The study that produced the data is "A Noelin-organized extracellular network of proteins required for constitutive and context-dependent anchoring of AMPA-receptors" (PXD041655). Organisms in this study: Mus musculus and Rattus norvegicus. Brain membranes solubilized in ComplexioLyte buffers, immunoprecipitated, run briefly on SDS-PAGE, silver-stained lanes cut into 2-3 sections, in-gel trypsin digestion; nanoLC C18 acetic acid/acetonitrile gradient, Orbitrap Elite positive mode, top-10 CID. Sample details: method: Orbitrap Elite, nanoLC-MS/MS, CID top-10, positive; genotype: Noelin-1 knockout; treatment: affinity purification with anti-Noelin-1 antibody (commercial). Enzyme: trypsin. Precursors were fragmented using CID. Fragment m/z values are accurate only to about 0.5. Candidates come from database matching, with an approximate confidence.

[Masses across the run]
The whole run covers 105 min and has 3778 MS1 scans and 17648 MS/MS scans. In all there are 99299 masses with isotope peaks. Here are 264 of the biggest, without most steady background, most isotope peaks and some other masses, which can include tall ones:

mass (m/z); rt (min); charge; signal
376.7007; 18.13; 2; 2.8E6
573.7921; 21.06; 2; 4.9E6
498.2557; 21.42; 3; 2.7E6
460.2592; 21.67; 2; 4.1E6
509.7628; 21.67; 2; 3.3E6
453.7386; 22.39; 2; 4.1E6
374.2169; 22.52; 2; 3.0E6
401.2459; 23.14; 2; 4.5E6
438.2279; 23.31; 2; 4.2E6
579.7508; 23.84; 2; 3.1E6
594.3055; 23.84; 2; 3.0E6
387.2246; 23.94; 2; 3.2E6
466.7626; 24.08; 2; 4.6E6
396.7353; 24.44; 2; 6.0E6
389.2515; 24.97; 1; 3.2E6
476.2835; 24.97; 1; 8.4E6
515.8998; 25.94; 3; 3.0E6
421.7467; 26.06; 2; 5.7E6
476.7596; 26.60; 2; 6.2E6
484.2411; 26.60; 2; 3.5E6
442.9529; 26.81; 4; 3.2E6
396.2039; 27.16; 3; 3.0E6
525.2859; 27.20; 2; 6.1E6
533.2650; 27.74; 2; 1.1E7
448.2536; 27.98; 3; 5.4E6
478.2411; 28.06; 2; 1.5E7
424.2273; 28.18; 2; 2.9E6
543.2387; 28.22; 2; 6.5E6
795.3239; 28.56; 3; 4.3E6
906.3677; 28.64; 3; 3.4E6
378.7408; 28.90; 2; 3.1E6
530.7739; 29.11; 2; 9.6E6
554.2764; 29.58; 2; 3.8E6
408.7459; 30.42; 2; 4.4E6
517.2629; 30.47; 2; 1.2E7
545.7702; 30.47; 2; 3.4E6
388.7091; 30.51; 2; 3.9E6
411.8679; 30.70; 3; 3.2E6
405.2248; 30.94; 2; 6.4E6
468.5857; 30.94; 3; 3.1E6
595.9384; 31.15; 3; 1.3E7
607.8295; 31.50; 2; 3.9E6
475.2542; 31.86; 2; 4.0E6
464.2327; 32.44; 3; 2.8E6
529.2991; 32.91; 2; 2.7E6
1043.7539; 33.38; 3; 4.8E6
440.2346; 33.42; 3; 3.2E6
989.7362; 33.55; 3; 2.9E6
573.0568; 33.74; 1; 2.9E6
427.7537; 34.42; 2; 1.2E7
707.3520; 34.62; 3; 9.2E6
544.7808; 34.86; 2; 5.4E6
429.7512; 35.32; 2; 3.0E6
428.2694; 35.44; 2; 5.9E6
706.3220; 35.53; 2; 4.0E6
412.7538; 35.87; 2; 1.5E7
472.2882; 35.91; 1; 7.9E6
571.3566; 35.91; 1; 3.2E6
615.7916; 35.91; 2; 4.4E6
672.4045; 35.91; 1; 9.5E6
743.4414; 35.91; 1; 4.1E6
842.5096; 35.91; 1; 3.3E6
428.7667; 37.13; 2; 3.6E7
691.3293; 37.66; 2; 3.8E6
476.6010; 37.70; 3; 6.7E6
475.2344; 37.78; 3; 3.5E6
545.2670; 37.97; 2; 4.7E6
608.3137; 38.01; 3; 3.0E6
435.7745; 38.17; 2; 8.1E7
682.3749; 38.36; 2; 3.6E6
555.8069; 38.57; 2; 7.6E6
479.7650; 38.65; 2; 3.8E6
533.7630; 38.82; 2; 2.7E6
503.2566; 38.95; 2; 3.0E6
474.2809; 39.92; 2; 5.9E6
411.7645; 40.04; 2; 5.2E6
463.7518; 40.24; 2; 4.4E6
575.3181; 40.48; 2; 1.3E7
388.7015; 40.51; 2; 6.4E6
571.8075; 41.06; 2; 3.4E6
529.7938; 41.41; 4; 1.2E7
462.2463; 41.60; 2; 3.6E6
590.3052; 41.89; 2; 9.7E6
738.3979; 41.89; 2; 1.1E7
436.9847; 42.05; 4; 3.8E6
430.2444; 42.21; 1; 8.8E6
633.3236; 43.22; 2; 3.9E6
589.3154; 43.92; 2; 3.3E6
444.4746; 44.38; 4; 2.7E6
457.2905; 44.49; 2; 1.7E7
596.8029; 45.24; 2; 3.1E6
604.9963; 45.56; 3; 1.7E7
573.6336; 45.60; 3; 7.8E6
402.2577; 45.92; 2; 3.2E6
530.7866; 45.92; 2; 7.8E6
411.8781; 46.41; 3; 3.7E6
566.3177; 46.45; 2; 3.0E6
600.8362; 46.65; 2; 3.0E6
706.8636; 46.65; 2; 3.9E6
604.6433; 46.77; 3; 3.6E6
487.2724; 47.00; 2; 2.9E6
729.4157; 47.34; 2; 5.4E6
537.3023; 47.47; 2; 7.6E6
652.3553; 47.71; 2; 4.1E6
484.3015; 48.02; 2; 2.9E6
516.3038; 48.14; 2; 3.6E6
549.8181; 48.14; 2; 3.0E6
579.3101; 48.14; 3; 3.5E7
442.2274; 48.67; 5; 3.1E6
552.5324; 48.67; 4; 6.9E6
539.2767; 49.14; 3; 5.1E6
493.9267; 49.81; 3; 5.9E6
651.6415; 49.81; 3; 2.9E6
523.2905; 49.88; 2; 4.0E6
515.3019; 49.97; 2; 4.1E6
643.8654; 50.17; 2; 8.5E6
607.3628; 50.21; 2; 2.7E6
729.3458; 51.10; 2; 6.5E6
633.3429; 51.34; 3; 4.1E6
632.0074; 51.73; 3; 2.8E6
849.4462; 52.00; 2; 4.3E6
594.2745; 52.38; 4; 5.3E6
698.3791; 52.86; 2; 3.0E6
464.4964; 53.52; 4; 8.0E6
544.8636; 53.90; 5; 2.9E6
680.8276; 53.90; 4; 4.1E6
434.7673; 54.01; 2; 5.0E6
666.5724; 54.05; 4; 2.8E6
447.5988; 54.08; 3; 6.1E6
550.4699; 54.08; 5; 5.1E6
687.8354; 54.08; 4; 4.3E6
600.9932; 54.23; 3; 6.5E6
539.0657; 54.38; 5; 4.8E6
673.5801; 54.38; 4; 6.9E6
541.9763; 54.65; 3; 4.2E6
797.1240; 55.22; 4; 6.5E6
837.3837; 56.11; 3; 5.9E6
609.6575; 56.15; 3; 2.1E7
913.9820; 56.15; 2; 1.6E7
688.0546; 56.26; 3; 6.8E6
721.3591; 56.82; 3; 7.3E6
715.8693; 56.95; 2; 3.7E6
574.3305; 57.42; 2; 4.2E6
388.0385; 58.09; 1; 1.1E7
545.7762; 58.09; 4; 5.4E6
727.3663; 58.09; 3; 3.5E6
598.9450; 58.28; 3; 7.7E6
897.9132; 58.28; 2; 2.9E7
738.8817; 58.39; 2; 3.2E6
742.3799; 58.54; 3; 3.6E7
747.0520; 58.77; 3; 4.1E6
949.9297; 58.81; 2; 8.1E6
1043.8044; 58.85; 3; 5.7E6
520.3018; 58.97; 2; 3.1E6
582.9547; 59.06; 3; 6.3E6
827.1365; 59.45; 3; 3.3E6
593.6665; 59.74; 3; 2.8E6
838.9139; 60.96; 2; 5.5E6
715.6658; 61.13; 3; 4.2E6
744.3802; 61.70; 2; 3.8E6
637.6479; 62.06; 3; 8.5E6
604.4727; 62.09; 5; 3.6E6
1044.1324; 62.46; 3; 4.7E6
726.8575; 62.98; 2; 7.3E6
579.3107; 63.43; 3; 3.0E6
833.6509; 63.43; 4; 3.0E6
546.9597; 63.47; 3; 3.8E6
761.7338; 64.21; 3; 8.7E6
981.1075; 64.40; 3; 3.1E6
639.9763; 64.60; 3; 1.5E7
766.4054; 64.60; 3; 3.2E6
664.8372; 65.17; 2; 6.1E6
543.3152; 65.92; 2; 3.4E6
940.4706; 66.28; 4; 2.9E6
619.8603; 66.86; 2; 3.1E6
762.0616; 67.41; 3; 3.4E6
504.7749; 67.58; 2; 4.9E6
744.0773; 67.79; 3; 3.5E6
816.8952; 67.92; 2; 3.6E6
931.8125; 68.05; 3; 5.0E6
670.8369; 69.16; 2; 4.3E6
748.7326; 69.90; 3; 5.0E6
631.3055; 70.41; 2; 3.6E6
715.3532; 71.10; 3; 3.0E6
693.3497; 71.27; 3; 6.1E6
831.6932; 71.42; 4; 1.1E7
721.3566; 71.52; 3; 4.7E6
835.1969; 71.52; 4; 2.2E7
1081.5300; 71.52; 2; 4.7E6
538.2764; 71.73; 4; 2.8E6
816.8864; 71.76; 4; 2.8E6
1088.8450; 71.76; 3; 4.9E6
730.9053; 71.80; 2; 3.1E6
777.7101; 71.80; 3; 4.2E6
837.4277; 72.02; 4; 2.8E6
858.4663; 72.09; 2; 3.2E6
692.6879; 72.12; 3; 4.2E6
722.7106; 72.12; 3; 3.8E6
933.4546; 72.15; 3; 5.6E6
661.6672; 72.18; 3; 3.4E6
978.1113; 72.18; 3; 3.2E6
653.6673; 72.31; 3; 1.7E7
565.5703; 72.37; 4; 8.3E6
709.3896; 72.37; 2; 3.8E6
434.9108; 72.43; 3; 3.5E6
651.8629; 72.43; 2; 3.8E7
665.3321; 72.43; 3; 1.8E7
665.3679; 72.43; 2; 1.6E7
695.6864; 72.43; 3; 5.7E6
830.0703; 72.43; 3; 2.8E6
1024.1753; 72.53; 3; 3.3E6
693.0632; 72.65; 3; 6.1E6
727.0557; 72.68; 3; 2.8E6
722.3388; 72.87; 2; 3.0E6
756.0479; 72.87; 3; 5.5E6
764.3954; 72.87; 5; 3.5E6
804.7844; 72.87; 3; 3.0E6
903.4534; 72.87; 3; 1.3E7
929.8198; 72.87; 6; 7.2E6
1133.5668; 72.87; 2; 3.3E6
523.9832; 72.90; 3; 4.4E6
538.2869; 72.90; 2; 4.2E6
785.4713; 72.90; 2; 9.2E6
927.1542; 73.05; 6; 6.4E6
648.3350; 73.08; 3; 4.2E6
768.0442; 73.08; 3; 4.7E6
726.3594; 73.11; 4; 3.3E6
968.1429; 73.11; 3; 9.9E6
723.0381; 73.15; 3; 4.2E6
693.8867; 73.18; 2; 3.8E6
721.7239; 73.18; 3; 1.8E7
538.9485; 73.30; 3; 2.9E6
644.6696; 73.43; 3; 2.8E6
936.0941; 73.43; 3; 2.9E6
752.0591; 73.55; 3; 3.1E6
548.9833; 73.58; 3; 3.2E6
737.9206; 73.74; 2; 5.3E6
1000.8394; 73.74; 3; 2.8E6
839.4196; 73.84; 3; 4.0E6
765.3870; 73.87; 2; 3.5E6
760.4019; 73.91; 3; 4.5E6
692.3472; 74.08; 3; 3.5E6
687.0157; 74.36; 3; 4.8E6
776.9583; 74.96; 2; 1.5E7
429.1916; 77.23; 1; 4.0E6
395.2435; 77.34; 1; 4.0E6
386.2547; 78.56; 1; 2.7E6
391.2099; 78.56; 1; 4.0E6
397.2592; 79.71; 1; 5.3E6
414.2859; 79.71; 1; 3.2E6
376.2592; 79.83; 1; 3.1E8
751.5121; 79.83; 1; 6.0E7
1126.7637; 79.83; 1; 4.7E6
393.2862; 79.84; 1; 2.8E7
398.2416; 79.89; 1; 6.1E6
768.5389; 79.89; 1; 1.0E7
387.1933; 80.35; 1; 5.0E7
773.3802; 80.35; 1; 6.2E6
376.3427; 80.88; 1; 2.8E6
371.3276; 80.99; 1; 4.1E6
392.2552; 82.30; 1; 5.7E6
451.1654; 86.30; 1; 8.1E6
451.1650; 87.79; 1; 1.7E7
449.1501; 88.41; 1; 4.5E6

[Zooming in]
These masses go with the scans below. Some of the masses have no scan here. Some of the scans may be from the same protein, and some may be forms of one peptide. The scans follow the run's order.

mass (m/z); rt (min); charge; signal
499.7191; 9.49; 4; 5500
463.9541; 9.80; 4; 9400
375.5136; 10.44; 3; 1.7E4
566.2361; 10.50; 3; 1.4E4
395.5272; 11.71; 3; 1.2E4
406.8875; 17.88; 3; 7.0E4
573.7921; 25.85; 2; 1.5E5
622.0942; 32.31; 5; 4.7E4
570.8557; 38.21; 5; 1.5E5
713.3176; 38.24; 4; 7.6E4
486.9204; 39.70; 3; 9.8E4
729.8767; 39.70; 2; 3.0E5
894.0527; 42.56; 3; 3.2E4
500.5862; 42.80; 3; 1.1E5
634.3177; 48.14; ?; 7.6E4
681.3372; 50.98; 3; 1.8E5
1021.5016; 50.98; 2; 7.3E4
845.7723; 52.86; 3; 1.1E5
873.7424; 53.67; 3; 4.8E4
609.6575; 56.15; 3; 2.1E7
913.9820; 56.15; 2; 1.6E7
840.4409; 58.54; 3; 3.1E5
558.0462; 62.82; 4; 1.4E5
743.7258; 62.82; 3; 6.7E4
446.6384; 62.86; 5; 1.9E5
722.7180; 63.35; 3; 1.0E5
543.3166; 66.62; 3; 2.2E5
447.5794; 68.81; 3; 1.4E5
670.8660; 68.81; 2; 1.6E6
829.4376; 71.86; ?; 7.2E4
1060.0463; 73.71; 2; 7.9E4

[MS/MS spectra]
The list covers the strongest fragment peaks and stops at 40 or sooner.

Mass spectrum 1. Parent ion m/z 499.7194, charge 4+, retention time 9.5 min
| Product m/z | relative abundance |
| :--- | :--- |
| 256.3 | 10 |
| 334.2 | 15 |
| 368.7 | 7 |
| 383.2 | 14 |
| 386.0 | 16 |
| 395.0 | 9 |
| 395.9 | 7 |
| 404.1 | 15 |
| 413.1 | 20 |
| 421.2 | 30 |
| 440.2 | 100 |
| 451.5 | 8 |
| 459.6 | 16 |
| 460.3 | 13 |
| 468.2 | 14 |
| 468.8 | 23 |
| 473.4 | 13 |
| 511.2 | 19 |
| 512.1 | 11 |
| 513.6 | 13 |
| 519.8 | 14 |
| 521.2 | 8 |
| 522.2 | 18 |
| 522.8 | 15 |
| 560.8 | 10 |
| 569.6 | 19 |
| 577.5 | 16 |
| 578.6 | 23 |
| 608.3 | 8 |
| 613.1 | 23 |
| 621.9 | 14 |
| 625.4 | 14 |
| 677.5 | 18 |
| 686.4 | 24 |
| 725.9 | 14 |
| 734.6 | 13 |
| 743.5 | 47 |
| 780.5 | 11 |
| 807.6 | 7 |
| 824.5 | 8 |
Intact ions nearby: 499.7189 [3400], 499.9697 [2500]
Peaks accounted for:
y3+ 383.2
y4+ 440.2
y5+ 511.2
y5++ 256.3
y6+ 625.4
y8++ 421.2
y10++ 522.2
y15++ 780.5
b6++ 334.2
b11++ 578.6
b12++ 621.9
b13++ 686.4
b14++ 743.5
b16++ 807.6
y7-H2O++ 368.7
b13-H2O++ 677.5
Likeliest peptide: GNKHDDGTQSDSENAGAHR (prob. 0.99)
Source protein: Centrosomal protein of 170 kDa (Cep170, Q6A065)

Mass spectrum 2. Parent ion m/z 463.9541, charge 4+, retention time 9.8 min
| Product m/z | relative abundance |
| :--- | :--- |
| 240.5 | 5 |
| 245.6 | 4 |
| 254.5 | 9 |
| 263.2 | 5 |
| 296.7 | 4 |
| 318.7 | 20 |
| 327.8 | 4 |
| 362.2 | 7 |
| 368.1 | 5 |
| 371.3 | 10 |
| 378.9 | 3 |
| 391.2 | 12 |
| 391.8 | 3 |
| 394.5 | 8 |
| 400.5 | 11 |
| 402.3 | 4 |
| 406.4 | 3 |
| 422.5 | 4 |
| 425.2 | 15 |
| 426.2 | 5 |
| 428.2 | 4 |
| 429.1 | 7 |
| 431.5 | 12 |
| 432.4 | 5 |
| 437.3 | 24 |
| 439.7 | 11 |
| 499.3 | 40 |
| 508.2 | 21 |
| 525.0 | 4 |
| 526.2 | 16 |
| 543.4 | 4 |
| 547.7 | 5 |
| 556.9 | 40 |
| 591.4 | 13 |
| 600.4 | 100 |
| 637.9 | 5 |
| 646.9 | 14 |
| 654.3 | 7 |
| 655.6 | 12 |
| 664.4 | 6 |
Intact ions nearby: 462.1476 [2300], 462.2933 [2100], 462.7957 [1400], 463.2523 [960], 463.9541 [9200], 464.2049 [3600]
Peaks accounted for:
y7++ 391.2
y9++ 499.3
y10++ 556.9
y11++ 600.4
y12++ 664.4
b3+ 368.1
b4+ 425.2
b5+ 526.2
b6+ 654.3
b7++ 371.3
y11-H2O++ 591.4
y12-H2O++ 655.6
b5-H2O+ 508.2
b4+ 13C 426.2
Likeliest peptide: HDDGTQSDSENAGAHRR (prob. 0.99)
Source protein: Centrosomal protein of 170 kDa (Cep170, Q6A065)

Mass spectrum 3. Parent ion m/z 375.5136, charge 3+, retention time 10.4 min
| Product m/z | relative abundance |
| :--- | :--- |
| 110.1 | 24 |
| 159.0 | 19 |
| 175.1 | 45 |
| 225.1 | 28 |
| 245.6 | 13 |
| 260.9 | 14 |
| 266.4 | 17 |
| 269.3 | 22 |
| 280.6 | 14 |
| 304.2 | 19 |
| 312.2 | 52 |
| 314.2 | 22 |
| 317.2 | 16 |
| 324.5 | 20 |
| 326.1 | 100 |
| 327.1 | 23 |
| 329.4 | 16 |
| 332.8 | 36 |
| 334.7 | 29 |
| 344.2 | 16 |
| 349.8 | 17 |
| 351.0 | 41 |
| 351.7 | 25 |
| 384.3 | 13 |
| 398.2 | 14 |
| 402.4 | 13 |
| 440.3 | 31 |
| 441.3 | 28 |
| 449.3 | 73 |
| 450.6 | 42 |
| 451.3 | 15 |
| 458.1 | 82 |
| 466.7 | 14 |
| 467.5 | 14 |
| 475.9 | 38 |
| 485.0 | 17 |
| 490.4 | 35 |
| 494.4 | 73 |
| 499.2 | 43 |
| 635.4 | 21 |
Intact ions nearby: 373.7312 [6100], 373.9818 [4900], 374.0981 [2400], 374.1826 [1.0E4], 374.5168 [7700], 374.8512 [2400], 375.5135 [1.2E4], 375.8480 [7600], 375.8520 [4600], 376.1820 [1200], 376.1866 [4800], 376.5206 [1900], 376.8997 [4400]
Peaks accounted for:
y1+ 175.1
y2+ 312.2
y3+ 449.3
y4+ 635.4
y6++ 450.6
y7++ 494.4
b2+ 225.1
b4+ 490.4
b4++ 245.6
b7++ 475.9
b3-H2O+ 344.2
Imm-H 110.1
Imm-W 159.0
Likeliest peptide: HSHQWHHR (prob. 0.99)
Source protein: Zinc transporter ZIP10 (Slc39a10, Q6P5F6)

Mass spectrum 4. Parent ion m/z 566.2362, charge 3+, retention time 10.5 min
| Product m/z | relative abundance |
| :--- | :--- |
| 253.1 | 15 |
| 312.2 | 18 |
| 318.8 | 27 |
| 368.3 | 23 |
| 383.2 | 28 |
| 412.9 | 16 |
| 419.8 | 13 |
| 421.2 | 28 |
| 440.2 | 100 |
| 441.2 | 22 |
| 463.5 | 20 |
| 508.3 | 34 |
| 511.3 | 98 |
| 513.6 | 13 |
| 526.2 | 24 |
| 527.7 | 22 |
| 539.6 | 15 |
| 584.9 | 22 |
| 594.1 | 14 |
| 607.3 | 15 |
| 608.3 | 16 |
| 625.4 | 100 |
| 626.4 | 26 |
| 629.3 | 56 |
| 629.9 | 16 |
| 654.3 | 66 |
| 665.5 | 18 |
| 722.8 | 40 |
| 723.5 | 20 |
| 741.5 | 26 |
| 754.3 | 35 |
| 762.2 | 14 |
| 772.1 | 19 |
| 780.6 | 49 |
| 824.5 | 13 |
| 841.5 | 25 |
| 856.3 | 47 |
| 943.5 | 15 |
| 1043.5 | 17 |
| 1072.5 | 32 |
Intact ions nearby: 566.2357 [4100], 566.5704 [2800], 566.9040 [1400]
Relative to scan 2, this peptide measures about 156.10 Da lighter. Recurring here: scan 2's b3+, b5+ and b6+. Moved by the same mass, divided by the ion's charge: scan 2's y9++ to 421.2 (y8++ here).
Peaks accounted for:
y2+ 312.2
y3+ 383.2
y4+ 440.2
y5+ 511.3
y6+ 625.4
y7+ 754.3
y8+ 841.5
y8++ 421.2
y10+ 1043.5
y13++ 665.5
y14++ 722.8
y15++ 780.6
b2+ 253.1
b3+ 368.3
b5+ 526.2
b6+ 654.3
b7+ 741.5
b8+ 856.3
b9+ 943.5
b10+ 1072.5
b11++ 594.1
b12++ 629.3
b15++ 762.2
y6-H2O+ 607.3
y6-NH3+ 608.3
b8-H2O++ 419.8
b9-H2O++ 463.5
b11-H2O++ 584.9
b15+++ or b5-H2O+ 508.3
y4+ 13C 441.2
y6+ 13C 626.4
Likeliest peptide: HDDGTQSDSENAGAHR (prob. 0.99)
Source protein: Centrosomal protein of 170 kDa (Cep170, Q6A065)

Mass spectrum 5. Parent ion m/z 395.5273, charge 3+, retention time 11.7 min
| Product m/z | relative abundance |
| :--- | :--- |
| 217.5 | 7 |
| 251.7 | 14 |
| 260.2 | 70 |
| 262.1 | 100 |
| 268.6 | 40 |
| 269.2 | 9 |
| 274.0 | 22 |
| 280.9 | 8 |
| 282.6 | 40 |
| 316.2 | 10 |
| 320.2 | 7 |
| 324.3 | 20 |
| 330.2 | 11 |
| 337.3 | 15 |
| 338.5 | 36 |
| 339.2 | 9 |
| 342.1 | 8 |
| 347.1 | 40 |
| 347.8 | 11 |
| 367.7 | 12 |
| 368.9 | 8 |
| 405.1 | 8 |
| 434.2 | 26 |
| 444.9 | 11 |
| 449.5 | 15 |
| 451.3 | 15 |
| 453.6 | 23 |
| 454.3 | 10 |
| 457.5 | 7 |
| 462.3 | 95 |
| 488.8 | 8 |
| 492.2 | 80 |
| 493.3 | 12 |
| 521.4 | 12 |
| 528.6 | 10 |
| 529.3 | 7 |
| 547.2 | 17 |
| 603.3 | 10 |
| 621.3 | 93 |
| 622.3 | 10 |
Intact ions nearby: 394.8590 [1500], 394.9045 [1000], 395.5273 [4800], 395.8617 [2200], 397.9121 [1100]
Peaks accounted for:
y2+ 262.1
y4+ 492.2
y5+ 621.3
y6++ 367.7
b3+ 337.3
b4+ 451.3
b5++ 282.6
b6++ 347.1
b8++ 462.3
b3-NH3+ 320.2
b4-NH3+ 434.2
y5+ 13C 622.3
Likeliest peptide: KAHNIEDDSR (prob. 0.99)
Source protein: ERC protein 2 (Erc2, Q6PH08)

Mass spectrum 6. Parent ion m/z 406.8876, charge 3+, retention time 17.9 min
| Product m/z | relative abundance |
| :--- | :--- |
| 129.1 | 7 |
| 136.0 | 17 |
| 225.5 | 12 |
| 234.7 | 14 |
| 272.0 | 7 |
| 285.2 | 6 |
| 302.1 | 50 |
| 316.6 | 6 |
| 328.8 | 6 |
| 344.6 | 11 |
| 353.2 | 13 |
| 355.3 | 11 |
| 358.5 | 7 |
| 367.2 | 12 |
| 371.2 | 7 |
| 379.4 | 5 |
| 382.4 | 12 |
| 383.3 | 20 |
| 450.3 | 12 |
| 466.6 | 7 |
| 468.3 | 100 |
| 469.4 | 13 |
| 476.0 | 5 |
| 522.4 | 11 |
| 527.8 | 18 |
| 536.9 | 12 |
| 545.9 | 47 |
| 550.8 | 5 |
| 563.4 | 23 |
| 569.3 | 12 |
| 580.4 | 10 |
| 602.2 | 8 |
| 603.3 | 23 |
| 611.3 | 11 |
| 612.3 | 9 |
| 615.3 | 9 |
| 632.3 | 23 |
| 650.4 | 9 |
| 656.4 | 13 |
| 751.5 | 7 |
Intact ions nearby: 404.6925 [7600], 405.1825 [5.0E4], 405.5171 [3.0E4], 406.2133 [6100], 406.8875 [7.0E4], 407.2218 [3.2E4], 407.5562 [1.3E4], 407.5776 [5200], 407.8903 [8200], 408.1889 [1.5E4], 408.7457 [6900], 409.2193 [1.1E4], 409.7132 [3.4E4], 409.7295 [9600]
Peaks accounted for:
y3+ 371.2
y4+ 468.3
y4++ 234.7
y5+ 569.3
y5++ 285.2
y6+ 656.4
y6++ 328.8
y8++ 466.6
y10++ 545.9
b5+ 563.4
b6+ 650.4
b7+ 751.5
y1-H2O+ 129.1
y3-H2O+ 353.2
y4-H2O+ 450.3
b4-H2O+ 382.4
b4-NH3+ 383.3
b6-H2O+ 632.3
b6-H2O++ 316.6
b10-H2O++ 527.8
b10++ or y10-H2O++ 536.9
Imm-Y 136.0
y4+ 13C 469.4
Likeliest peptide: KSAIYSTPSHK (prob. 0.99)
Source protein: Zinc transporter ZIP10 (Slc39a10, Q6P5F6)

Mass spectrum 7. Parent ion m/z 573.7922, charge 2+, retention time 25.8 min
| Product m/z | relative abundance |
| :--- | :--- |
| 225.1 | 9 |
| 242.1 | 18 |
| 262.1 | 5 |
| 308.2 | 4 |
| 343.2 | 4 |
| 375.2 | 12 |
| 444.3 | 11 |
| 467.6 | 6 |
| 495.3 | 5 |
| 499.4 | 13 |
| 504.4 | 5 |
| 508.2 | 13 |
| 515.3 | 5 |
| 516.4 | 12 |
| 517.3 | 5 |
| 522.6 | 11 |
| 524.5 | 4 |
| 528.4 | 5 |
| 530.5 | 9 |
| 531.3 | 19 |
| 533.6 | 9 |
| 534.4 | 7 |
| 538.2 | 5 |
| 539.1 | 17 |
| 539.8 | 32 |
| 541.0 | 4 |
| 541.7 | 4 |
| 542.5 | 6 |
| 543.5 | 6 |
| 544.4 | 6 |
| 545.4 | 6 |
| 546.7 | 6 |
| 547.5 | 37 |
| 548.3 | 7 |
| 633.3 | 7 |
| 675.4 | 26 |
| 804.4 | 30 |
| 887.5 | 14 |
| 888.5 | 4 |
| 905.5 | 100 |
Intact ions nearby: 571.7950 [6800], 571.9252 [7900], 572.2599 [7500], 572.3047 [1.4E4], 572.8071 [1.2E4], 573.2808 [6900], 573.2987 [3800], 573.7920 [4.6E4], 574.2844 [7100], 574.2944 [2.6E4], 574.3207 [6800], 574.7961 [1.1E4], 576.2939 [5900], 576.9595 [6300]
Peaks accounted for:
y2+ 262.1
y3+ 375.2
y4+ 504.4
y6+ 675.4
y7+ 804.4
y8+ 905.5
b2+ 242.1
b3+ 343.2
y8-H2O+ 887.5
y9-H2O++ 508.2
b2-NH3+ 225.1
a4+ 444.3
Likeliest peptide: LQTENGELSR (prob. 0.98)
Source protein: Myosin-7 (Myh7, Q91Z83)

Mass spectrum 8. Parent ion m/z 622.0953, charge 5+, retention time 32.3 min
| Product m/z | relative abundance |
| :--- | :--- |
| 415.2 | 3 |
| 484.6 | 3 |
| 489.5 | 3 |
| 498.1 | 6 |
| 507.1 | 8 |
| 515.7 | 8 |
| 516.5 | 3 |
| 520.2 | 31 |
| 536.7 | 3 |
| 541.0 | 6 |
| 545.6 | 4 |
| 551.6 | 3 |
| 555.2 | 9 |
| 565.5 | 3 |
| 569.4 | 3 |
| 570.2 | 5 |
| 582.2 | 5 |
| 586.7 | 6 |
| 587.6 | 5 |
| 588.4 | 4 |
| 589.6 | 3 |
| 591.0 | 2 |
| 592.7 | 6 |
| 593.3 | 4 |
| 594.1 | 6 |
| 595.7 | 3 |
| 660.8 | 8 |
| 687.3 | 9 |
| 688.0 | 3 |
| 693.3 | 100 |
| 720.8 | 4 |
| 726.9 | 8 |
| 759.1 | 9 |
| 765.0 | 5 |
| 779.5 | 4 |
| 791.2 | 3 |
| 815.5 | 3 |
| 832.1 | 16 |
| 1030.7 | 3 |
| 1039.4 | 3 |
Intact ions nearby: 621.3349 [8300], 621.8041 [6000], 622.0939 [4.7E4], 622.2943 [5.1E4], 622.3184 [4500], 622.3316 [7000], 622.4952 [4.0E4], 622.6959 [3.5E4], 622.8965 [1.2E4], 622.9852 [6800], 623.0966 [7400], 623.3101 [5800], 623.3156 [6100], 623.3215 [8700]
Peaks accounted for:
y4+ 555.2
y13++ 832.1
y17+++ 693.3
b7+ 815.5
y19-H2O+++ or y19-NH3+++ 759.1
Likeliest peptide: KKENSEVNTPGFLPNHDHSEQYEHNR (prob. 0.90)
Source protein: Zinc transporter ZIP10 (Slc39a10, Q6P5F6)

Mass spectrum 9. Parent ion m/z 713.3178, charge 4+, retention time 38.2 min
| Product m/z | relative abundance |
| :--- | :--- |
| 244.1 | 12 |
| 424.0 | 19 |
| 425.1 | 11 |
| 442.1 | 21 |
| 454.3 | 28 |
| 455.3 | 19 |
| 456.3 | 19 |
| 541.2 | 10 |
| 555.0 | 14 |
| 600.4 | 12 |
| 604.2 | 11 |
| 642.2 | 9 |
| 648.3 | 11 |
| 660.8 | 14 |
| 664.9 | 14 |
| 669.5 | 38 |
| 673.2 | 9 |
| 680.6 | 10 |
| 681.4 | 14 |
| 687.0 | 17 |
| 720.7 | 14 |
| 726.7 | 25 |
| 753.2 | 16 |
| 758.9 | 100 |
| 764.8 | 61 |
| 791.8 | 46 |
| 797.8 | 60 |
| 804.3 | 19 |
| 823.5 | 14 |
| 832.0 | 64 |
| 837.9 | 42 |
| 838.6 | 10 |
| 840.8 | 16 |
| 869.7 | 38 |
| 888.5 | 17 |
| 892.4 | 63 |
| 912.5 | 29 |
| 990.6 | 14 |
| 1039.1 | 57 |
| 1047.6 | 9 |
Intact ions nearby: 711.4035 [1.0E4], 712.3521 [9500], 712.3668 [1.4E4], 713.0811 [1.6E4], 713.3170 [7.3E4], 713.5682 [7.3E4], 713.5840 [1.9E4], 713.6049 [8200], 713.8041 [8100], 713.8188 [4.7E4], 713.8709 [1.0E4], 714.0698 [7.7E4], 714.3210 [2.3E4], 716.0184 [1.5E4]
Peaks accounted for:
y6++ 424.0
y9++ 600.4
y13++ 832.0
y14++ 888.5
y16++ 990.6
y16+++ 660.8
y17++ 1039.1
y19+++ 764.8
y20+++ 797.8
y21+++ 840.8
y22+++ 869.7
b2+ 244.1
b6+ 673.2
b4-H2O+ 442.1
b5-H2O+ 541.2
y18+++ or y11++ 726.7
Likeliest peptide: ENSEVNTPGFLPNHDHSEQYEHNR (prob. 0.99)
Source protein: Zinc transporter ZIP10 (Slc39a10, Q6P5F6)

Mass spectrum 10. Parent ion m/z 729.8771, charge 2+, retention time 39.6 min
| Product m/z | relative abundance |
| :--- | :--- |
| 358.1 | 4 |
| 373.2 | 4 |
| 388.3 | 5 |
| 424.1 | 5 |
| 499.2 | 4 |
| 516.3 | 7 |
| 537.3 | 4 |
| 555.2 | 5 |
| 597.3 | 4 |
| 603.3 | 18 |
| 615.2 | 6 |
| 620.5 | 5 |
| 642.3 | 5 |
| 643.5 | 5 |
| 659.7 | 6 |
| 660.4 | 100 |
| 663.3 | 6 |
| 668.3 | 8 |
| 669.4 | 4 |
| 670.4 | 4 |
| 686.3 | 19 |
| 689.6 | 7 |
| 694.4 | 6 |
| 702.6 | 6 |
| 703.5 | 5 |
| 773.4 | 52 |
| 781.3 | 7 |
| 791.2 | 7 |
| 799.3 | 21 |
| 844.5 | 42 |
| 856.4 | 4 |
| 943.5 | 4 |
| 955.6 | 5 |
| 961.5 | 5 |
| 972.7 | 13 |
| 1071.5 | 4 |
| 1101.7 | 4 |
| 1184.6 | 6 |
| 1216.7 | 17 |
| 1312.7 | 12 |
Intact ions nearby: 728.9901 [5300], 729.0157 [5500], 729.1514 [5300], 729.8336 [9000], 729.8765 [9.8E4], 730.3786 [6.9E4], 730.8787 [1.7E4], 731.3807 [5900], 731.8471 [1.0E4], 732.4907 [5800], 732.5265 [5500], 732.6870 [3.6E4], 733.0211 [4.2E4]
Peaks accounted for:
y3+ 388.3
y4+ 516.3
y5+ 603.3
y6+ 660.4
y7+ 773.4
y8+ 844.5
y9+ 972.7
y10+ 1101.7
y11+ 1216.7
b3+ 358.1
b5+ 615.2
b6+ 686.3
b7+ 799.3
b8+ 856.4
b9+ 943.5
b10+ 1071.5
b11+ 1184.6
b12+ 1312.7
y4-NH3+ 499.2
y6-H2O+ 642.3
y9-NH3+ 955.6
b5-H2O+ 597.3
b6-H2O+ 668.3
b7-H2O+ 781.3
Likeliest peptide: IEDEQALGSQLQK (prob. 0.99)
Source protein: Myosin-7 (Myh7, Q91Z83)

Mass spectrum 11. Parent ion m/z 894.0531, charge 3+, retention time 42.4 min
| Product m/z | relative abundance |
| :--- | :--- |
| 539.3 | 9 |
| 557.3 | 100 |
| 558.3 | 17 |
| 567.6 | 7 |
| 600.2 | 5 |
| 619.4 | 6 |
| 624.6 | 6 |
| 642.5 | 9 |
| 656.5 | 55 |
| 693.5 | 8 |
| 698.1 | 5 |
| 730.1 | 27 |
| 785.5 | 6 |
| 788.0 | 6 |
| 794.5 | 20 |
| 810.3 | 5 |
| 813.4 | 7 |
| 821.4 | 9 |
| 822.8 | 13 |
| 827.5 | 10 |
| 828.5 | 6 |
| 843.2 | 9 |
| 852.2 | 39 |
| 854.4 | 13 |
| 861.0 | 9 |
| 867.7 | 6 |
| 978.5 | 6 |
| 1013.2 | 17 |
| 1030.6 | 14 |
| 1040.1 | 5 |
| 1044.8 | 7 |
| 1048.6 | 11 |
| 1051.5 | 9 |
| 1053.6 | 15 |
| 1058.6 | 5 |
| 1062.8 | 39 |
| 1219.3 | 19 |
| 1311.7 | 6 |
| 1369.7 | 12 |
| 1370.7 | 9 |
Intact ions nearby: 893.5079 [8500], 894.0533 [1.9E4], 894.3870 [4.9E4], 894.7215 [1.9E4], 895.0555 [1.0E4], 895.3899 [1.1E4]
Peaks accounted for:
y5+ 557.3
y8+ 827.5
y9+ 978.5
y12+ 1369.7
y18++ 1058.6
b6+ 693.5
b7+ 821.4
b9+ 1051.5
b11+ 1311.7
b12++ 730.1
b13++ 794.5
b14++ 852.2
b17++ 1013.2
b18++ 1062.8
b21++ 1219.3
y5-H2O+ 539.3
b13-H2O++ 785.5
b14-H2O++ 843.2
b18-H2O++ 1053.6
y6+ or b11++ 656.5
y5+ 13C 558.3
y8+ 13C 828.5
y12+ 13C 1370.7
Likeliest peptide: YKDSAQKDDM[+15.9949]IFEDC[+47.9847]GNVPSEPK (prob. 0.90)
Source protein: Sodium/potassium-transporting ATPase subunit beta-1 (Atp1b1, P14094)

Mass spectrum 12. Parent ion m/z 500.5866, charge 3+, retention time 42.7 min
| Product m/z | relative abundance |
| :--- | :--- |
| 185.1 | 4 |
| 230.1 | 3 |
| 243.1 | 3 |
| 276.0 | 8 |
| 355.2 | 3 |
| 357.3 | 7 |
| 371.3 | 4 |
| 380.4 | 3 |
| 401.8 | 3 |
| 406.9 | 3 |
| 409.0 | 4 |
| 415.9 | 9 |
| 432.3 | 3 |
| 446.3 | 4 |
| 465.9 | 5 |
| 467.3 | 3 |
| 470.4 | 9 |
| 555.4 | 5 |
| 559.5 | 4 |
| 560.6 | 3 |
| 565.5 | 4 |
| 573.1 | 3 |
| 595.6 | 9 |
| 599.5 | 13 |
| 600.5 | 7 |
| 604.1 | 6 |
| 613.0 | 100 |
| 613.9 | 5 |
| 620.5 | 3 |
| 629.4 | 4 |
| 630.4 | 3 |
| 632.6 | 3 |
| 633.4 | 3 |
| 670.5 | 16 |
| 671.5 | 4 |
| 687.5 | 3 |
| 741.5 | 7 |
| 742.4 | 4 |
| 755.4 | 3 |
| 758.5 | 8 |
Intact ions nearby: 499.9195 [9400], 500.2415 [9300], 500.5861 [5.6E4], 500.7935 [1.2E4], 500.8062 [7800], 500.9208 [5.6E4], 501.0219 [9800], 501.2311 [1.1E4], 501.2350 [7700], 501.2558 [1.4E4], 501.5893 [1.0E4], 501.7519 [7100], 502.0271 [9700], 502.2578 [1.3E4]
Peaks accounted for:
y3+ 357.3
y4+ 470.4
y5+ 599.5
y7+ 741.5
y11++ 613.0
b2+ 276.0
b7++ 415.9
b3-H2O+ 355.2
y6+ or y12++ 670.5
y7+ 13C 742.4
Likeliest peptide: C[+57.0215]DPEKEAAELPIK (prob. 0.99)
Source protein: Zinc transporter ZIP10 (Slc39a10, Q6P5F6)

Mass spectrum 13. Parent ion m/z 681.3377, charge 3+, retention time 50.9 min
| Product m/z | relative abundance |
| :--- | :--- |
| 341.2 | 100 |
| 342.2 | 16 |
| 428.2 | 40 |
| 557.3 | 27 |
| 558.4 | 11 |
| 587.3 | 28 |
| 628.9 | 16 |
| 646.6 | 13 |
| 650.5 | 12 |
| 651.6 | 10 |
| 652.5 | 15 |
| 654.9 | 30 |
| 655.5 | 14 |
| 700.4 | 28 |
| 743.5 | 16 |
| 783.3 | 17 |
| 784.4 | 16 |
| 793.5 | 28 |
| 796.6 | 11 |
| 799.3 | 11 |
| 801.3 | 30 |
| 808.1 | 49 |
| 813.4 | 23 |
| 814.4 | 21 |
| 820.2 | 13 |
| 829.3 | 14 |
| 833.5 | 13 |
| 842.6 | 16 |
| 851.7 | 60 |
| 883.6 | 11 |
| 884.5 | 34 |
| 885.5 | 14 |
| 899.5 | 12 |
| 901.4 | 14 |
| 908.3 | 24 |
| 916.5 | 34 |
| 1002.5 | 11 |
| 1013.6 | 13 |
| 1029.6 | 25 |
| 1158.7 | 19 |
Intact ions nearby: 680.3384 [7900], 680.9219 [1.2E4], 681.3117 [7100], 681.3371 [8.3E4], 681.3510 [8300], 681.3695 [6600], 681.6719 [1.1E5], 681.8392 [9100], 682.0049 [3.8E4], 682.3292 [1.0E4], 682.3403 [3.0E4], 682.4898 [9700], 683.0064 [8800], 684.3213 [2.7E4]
Peaks accounted for:
y3+ 341.2
y4+ 428.2
y5+ 557.3
y7+ 813.4
y8+ 884.5
y9+ 1013.6
y16++ 908.3
b5+ 587.3
b6+ 700.4
b7+ 801.3
b8+ 916.5
b9+ 1029.6
b10+ 1158.7
b13++ 743.5
b14++ 808.1
b15++ 851.7
b7-H2O+ 783.3
b15-H2O++ 842.6
y5+ 13C 558.4
y8+ 13C 885.5
Likeliest peptide: LNETELTDLEAQQESPPK (prob. 0.99)
Source protein: Zinc transporter ZIP10 (Slc39a10, Q6P5F6)

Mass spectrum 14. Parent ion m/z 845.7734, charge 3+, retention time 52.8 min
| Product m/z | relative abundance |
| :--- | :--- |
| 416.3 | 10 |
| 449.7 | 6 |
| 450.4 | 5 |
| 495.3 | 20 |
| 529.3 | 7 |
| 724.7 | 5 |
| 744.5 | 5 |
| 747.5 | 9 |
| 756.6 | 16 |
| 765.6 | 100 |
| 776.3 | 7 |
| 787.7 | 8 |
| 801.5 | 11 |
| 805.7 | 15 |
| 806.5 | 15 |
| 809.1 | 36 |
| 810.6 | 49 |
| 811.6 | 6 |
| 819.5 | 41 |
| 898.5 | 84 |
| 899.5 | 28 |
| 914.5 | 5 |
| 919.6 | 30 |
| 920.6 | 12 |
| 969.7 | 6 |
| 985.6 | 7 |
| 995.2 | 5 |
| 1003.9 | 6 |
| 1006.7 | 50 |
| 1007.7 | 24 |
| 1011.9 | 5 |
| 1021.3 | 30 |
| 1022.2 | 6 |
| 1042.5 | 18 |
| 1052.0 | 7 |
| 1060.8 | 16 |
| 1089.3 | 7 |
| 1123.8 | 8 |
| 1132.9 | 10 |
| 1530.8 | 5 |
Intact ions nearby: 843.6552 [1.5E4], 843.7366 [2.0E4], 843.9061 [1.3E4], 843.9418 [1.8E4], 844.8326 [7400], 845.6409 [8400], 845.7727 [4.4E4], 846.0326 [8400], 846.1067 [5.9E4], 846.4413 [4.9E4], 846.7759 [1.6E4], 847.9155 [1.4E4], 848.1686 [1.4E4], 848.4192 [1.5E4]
Peaks accounted for:
y4+ 416.3
y5+ 529.3
y8+ 744.5
y9+ 801.5
y10+ 898.5
y10++ 449.7
y11+ 985.6
y12+ 1042.5
y16++ 765.6
y17++ 809.1
y21++ 1021.3
b4+ 495.3
b7+ 806.5
b8+ 919.6
b9+ 1006.7
b13++ 747.5
b14++ 776.3
b15++ 819.5
b20++ 1003.9
b21++ 1060.8
b22++ 1089.3
b23++ 1132.9
y16-H2O++ 756.6
b15-H2O++ 810.6
b20-H2O++ 995.2
b23-H2O++ 1123.8
y10+ 13C 899.5
b8+ 13C 920.6
b9+ 13C 1007.7
Likeliest peptide: RQPIPTLLSPQDM[+15.9949]GSPGGSALGSPR (prob. 0.99)
Source protein: SRC kinase signaling inhibitor 1 (Srcin1, A0A571BDG0)

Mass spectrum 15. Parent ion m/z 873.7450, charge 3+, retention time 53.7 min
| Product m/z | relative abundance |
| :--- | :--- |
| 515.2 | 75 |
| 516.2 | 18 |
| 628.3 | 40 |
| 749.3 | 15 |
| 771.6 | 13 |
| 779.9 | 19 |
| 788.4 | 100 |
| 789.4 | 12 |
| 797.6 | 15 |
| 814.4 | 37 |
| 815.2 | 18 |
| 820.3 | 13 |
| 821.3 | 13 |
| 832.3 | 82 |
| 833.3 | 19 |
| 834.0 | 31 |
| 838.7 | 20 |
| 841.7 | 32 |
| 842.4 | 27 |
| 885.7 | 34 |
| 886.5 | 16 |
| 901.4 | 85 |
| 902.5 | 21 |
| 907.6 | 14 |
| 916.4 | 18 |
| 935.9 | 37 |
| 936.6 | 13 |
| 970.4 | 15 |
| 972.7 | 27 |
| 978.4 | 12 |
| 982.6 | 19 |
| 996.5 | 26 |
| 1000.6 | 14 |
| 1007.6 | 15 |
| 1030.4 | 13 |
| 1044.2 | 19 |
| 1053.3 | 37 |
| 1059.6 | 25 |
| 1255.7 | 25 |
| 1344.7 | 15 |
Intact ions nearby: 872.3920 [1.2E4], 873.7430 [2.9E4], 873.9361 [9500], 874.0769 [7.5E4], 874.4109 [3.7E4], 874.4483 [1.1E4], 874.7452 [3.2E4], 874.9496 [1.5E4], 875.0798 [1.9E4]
Peaks accounted for:
y5+ 515.2
y6+ 628.3
y7+ 788.4
y8+ 901.4
y10+ 1059.6
y15++ 779.9
y17++ 885.7
y18++ 935.9
y20++ 1030.4
b8+ 749.3
b14+ 1344.7
b19++ 916.4
b20++ 996.5
b21++ 1053.3
b9-H2O+ 832.3
b19-H2O++ 907.6
b21-H2O++ 1044.2
y5+ 13C 516.2
y7+ 13C 789.4
b9-H2O+ 13C 833.3
y8+ 13C 902.5
Likeliest peptide: DSVDSGSTTPNSPVSESALC[+57.0215]IPSSPK (prob. 0.90)
Source protein: Metabotropic glutamate receptor 5 (Grm5, Q3UVX5)

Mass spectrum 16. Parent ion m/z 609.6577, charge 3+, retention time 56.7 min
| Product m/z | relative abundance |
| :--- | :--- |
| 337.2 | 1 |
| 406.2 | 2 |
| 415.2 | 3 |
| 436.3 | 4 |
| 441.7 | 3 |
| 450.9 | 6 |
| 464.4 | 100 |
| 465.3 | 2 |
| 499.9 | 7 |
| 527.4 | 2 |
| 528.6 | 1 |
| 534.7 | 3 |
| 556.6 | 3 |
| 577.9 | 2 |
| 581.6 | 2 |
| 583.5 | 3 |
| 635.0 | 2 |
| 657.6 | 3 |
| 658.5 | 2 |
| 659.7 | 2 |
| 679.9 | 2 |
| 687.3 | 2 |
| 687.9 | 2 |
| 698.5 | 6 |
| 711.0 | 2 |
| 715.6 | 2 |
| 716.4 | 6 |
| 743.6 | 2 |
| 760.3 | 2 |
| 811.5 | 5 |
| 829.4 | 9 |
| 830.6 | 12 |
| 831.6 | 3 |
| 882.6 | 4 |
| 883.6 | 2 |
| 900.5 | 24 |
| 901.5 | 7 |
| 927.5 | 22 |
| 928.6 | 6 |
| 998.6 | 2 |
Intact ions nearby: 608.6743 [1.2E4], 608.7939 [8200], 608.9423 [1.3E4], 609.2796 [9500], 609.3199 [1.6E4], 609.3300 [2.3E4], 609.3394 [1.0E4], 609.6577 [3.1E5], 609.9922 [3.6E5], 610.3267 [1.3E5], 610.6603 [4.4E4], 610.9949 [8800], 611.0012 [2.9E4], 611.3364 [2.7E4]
Peaks accounted for:
y9+ 998.6
y9++ 499.9
y10++ 556.6
b8+ 716.4
b9+ 829.4
b9++ 415.2
b10++ 464.4
y8-NH3+ 882.6
b8-H2O+ 698.5
b9-H2O+ 811.5
a10+ 900.5
y8-NH3+ 13C 883.6
Likeliest peptide: GENGPGGFIVLKSANNPR (prob. 0.90)
Source protein: StAR-related lipid transfer protein 3 (Stard3, Q61542)

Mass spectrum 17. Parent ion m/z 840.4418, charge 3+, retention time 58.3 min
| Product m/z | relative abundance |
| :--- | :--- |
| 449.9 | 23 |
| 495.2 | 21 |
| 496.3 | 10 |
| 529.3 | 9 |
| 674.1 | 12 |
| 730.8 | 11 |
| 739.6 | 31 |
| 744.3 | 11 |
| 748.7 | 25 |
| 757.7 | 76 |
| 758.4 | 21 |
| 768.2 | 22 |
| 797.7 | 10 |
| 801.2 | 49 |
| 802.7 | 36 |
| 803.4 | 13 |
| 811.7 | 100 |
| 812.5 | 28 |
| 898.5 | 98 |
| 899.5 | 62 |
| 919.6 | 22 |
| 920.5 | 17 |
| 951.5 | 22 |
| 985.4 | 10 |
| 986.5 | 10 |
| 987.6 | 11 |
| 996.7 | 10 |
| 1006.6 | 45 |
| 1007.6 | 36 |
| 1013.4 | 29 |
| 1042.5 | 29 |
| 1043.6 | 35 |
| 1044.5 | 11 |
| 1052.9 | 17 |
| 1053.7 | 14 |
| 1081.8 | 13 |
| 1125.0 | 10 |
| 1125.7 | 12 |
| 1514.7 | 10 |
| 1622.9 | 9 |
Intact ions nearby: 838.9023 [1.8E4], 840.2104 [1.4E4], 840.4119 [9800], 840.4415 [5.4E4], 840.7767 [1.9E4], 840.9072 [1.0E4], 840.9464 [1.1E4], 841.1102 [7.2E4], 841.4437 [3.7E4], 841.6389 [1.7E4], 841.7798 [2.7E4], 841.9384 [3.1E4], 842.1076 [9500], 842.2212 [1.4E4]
Against scan 14, this peptide measures about 15.99 Da lighter. The peaks in common include that scan's b8+, b9+, y5+, y8+, y10+, y10++, y11+ and y12+. Moved by the same mass, divided by the ion's charge: that scan's b13++ to 739.6, b14++ to 768.2, b15++ to 811.7, b21++ to 1052.9, b23++ to 1125.0.
Peaks accounted for:
y5+ 529.3
y8+ 744.3
y10+ 898.5
y10++ 449.9
y11+ 985.4
y12+ 1042.5
y16++ 757.7
y21++ 1013.4
b4+ 495.2
b8+ 919.6
b9+ 1006.6
b12++ 674.1
b13++ 739.6
b14++ 768.2
b15++ 811.7
b21++ 1052.9
b23++ 1125.0
b19-H2O++ 951.5
b21-H2O++ 1043.6
y17++ or y9+ 801.2
y10+ 13C 899.5
b9+ 13C 1007.6
Likeliest peptide: RQPIPTLLSPQDMGSPGGSALGSPR (prob. 0.99)
Source protein: SRC kinase signaling inhibitor 1 (Srcin1, A0A571BDG0)

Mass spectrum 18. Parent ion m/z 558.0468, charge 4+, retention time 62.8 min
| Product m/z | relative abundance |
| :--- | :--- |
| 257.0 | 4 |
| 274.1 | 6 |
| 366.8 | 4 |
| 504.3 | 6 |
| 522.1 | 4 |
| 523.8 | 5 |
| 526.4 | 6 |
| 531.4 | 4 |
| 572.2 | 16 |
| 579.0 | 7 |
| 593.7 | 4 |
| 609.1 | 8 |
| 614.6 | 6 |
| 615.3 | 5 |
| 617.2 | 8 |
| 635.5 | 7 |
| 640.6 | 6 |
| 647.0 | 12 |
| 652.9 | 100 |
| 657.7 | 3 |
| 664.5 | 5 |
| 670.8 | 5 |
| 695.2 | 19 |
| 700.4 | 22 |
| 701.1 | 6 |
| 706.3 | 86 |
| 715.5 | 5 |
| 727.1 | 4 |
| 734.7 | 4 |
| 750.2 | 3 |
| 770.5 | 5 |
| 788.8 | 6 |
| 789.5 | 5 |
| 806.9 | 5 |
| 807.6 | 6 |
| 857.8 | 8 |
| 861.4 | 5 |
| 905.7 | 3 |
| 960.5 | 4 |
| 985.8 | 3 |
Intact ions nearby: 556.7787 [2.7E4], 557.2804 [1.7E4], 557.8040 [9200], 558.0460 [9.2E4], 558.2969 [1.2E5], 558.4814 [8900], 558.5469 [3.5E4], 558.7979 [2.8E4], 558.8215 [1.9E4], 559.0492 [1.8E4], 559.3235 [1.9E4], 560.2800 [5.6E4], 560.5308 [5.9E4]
Peaks accounted for:
y4+ 504.3
y5+ 617.2
y6++ 366.8
y7+ 861.4
y8+ 960.5
y10++ 593.7
y12++ 715.5
y13++ 788.8
y14+++ 572.2
y16+++ 652.9
b2+ 274.1
b9++ 579.0
b10++ 635.5
b13++ 806.9
b17+++ 695.2
y15-H2O+++ 609.1
y16-H2O+++ or y16-NH3+++ 647.0
y17-H2O+++ or y17-NH3+++ 700.4
y17+++ or y12-H2O++ 706.3
Likeliest peptide: LC[+57.0215]IEHFDKLLVEDLNKDK (prob. 0.99)
Source protein: Zinc transporter ZIP10 (Slc39a10, Q6P5F6)

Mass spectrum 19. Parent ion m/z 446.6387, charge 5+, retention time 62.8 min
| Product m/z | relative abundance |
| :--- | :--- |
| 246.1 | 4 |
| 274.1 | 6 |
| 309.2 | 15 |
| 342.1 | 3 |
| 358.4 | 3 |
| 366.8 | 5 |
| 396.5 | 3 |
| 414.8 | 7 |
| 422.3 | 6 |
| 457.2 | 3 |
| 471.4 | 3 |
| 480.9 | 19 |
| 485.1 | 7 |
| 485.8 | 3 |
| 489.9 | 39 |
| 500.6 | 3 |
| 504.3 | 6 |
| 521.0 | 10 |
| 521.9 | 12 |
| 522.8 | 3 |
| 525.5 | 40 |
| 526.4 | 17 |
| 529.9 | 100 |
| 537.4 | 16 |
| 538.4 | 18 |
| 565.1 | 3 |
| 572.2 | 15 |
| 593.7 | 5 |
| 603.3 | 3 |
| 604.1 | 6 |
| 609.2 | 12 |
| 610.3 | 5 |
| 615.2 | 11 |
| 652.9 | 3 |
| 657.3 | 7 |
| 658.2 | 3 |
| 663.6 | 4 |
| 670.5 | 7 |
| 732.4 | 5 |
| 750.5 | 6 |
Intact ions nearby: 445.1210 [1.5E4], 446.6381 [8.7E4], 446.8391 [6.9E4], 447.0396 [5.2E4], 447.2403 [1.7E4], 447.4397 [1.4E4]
The same neutral mass as scan 18, in a different charge state and at about the same time. Shared peaks include scan 18's b2+, y4+ and y14+++.
Peaks accounted for:
y4+ 504.3
y5++ 309.2
y6+ 732.4
y8++ 480.9
y9++ 537.4
y14+++ 572.2
y15+++ 615.2
b2+ 274.1
b13+++ 538.4
y15-H2O+++ 609.2
a2+ 246.1
Likeliest peptide: LC[+57.0215]IEHFDKLLVEDLNKDK (prob. 0.99)
Source protein: Zinc transporter ZIP10 (Slc39a10, Q6P5F6)

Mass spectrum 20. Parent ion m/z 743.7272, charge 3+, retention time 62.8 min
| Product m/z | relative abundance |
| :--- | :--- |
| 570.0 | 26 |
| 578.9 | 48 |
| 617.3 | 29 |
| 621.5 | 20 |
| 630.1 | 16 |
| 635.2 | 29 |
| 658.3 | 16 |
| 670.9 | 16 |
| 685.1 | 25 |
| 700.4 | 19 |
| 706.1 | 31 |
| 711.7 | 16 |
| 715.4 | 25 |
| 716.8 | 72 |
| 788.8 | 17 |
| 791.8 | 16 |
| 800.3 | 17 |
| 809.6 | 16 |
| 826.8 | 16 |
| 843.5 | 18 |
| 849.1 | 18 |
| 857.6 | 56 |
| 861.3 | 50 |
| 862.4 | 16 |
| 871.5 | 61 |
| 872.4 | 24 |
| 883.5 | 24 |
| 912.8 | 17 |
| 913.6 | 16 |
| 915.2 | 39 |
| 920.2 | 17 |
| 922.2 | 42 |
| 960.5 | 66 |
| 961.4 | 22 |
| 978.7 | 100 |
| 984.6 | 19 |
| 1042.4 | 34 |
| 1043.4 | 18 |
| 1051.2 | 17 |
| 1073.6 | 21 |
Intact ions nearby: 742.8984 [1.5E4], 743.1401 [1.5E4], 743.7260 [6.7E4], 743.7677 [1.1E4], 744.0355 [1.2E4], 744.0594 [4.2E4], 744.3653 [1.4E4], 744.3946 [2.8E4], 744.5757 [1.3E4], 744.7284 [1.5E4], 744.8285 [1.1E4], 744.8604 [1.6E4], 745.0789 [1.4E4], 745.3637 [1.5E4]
Same neutral mass as scan 18, in a different charge state and at about the same time. Recurring here: scan 18's b9++, y5+, y7+, y8+ and y12++.
Peaks accounted for:
y5+ 617.3
y7+ 861.3
y8+ 960.5
y9+ 1073.6
y11++ 658.3
y12++ 715.4
y14++ 857.6
y15++ 922.2
y16++ 978.7
y17+++ 706.1
b6+ 800.3
b7+ 915.2
b9++ 578.9
b11++ 685.1
b16++ 984.6
b17++ 1042.4
b5-H2O+ or b10++ 635.2
y7+ 13C 862.4
y8+ 13C 961.4
Likeliest peptide: LC[+57.0215]IEHFDKLLVEDLNKDK (prob. 0.99)
Source protein: Zinc transporter ZIP10 (Slc39a10, Q6P5F6)

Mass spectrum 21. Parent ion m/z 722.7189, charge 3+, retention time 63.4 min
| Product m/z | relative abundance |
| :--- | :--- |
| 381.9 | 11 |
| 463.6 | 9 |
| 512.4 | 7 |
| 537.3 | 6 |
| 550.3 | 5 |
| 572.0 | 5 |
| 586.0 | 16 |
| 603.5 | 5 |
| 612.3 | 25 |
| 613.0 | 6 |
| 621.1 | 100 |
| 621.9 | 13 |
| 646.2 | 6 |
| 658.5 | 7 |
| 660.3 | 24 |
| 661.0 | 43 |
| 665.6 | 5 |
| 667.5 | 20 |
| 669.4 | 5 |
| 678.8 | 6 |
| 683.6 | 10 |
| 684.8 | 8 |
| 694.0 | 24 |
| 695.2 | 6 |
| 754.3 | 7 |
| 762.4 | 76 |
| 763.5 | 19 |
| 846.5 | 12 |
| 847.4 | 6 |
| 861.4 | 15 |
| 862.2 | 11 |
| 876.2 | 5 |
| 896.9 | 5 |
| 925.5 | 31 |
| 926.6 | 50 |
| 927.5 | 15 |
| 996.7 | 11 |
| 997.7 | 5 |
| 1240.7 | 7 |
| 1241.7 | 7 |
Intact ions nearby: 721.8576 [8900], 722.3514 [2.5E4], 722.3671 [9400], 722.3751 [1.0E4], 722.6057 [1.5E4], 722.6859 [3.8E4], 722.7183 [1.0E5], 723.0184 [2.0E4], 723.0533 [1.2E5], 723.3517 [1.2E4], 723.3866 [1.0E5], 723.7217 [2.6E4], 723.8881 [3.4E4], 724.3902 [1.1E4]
Peaks accounted for:
y5+ 537.3
y8+ 762.4
y8++ 381.9
y9+ 925.5
y10+ 996.7
y12+ 1240.7
y12++ 621.1
y13++ 678.8
b7+ 683.6
b8+ 754.3
b10+ 926.6
b11++ 512.4
b12++ 586.0
y13-H2O++ 669.4
b14-H2O++ 694.0
y9++ or b10++ 463.6
b6+ or b13-H2O++ 612.3
y8+ 13C 763.5
b10+ 13C 927.5
y10+ 13C 997.7
Likeliest peptide: RLSLAAAAGDPFAYPGAGGLYK (prob. 0.99)
Source protein: SRC kinase signaling inhibitor 1 (Srcin1, A0A571BDG0)

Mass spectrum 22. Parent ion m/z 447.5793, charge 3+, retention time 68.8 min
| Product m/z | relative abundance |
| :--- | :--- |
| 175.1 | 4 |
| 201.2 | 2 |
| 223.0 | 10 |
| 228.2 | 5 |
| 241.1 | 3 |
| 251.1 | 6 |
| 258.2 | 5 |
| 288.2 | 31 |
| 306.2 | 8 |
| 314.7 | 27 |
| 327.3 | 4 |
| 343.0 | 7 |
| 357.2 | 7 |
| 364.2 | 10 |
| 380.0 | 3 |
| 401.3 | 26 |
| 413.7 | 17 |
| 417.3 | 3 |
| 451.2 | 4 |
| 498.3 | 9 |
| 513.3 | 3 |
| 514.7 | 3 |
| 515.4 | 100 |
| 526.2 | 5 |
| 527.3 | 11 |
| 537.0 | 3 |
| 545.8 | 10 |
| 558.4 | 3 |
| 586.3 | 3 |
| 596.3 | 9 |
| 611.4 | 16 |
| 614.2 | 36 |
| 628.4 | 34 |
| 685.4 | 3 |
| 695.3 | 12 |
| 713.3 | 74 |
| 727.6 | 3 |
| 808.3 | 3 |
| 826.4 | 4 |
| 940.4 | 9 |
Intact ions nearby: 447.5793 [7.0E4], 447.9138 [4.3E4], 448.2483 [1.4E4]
Peaks accounted for:
y1+ 175.1
y2+ 288.2
y3+ 401.3
y3++ 201.2
y4+ 515.4
y4++ 258.2
y5+ 628.4
y5++ 314.7
y6+ 727.6
y6++ 364.2
y9++ 545.8
b2+ 251.1
b3+ 380.0
b4+ 451.2
b5+ 614.2
b6+ 713.3
b6++ 357.2
b7+ 826.4
b7++ 413.7
b8+ 940.4
b9++ 527.3
y4-NH3+ 498.3
y5-NH3+ 611.4
b5-H2O+ 596.3
b6-H2O+ 695.3
b7-H2O+ 808.3
a2+ 223.0
Likeliest peptide: SYEAYVLNIIR (prob. 0.99)
Source protein: Sodium/potassium-transporting ATPase subunit beta-1 (Atp1b1, P14094)

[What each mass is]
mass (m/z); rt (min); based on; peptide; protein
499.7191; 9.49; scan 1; GNKHDDGTQSDSENAGAHR; Cep170
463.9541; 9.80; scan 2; HDDGTQSDSENAGAHRR; Cep170
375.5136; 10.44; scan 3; HSHQWHHR; Slc39a10
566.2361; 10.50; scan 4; HDDGTQSDSENAGAHR; Cep170
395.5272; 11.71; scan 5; KAHNIEDDSR; Erc2
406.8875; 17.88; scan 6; KSAIYSTPSHK; Slc39a10
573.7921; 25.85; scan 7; LQTENGELSR; Myh7
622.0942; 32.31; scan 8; KKENSEVNTPGFLPNHDHSEQYEHNR; Slc39a10
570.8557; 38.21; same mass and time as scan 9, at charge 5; ENSEVNTPGFLPNHDHSEQYEHNR; Slc39a10
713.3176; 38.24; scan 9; ENSEVNTPGFLPNHDHSEQYEHNR; Slc39a10
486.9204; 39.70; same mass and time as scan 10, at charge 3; IEDEQALGSQLQK; Myh7
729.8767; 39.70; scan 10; IEDEQALGSQLQK; Myh7
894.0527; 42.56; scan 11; YKDSAQKDDM[+15.9949]IFEDC[+47.9847]GNVPSEPK; Atp1b1
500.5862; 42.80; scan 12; C[+57.0215]DPEKEAAELPIK; Slc39a10
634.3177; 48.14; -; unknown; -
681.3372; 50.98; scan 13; LNETELTDLEAQQESPPK; Slc39a10
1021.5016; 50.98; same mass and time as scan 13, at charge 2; LNETELTDLEAQQESPPK; Slc39a10
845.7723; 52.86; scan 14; RQPIPTLLSPQDM[+15.9949]GSPGGSALGSPR; Srcin1
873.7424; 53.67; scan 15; DSVDSGSTTPNSPVSESALC[+57.0215]IPSSPK; Grm5
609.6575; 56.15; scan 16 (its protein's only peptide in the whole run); GENGPGGFIVLKSANNPR; Stard3 (rests on one peptide)
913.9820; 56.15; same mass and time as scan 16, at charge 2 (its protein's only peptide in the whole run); GENGPGGFIVLKSANNPR; Stard3 (rests on one peptide)
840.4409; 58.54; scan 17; RQPIPTLLSPQDMGSPGGSALGSPR; Srcin1
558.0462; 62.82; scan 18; LC[+57.0215]IEHFDKLLVEDLNKDK; Slc39a10
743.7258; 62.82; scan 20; LC[+57.0215]IEHFDKLLVEDLNKDK; Slc39a10
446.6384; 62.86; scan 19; LC[+57.0215]IEHFDKLLVEDLNKDK; Slc39a10
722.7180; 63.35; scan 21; RLSLAAAAGDPFAYPGAGGLYK; Srcin1
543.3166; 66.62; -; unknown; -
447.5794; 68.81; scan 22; SYEAYVLNIIR; Atp1b1
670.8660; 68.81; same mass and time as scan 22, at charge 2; SYEAYVLNIIR; Atp1b1
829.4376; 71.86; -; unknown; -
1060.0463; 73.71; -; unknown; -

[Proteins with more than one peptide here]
- Scans 1, 2 and 4: 3 peptides of Centrosomal protein of 170 kDa (Cep170, Q6A065). These scans cover residues 369-388 of its 1588 residues.
- Scans 3, 6, 8, 9, 12, 13, 18, 19 and 20: 7 peptides of Zinc transporter ZIP10 (Slc39a10, Q6P5F6). These scans cover residues 153-165, 240-265, 318-328, 377-394, 579-596 and 641-648 of its 833 residues.
- Scans 7 and 10: 2 peptides of Myosin-7 (Myh7, Q91Z83). These scans cover residues 1094-1106 and 1280-1289 of its 1935 residues.
- Scans 11 and 22: 2 peptides of Sodium/potassium-transporting ATPase subunit beta-1 (Atp1b1, P14094). These scans cover residues 97-107 and 112-134 of its 304 residues.
- Scans 14, 17 and 21: 2 peptides of SRC kinase signaling inhibitor 1 (Srcin1, A0A571BDG0). These scans cover residues 408-429 and 1107-1131 of its 1225 residues.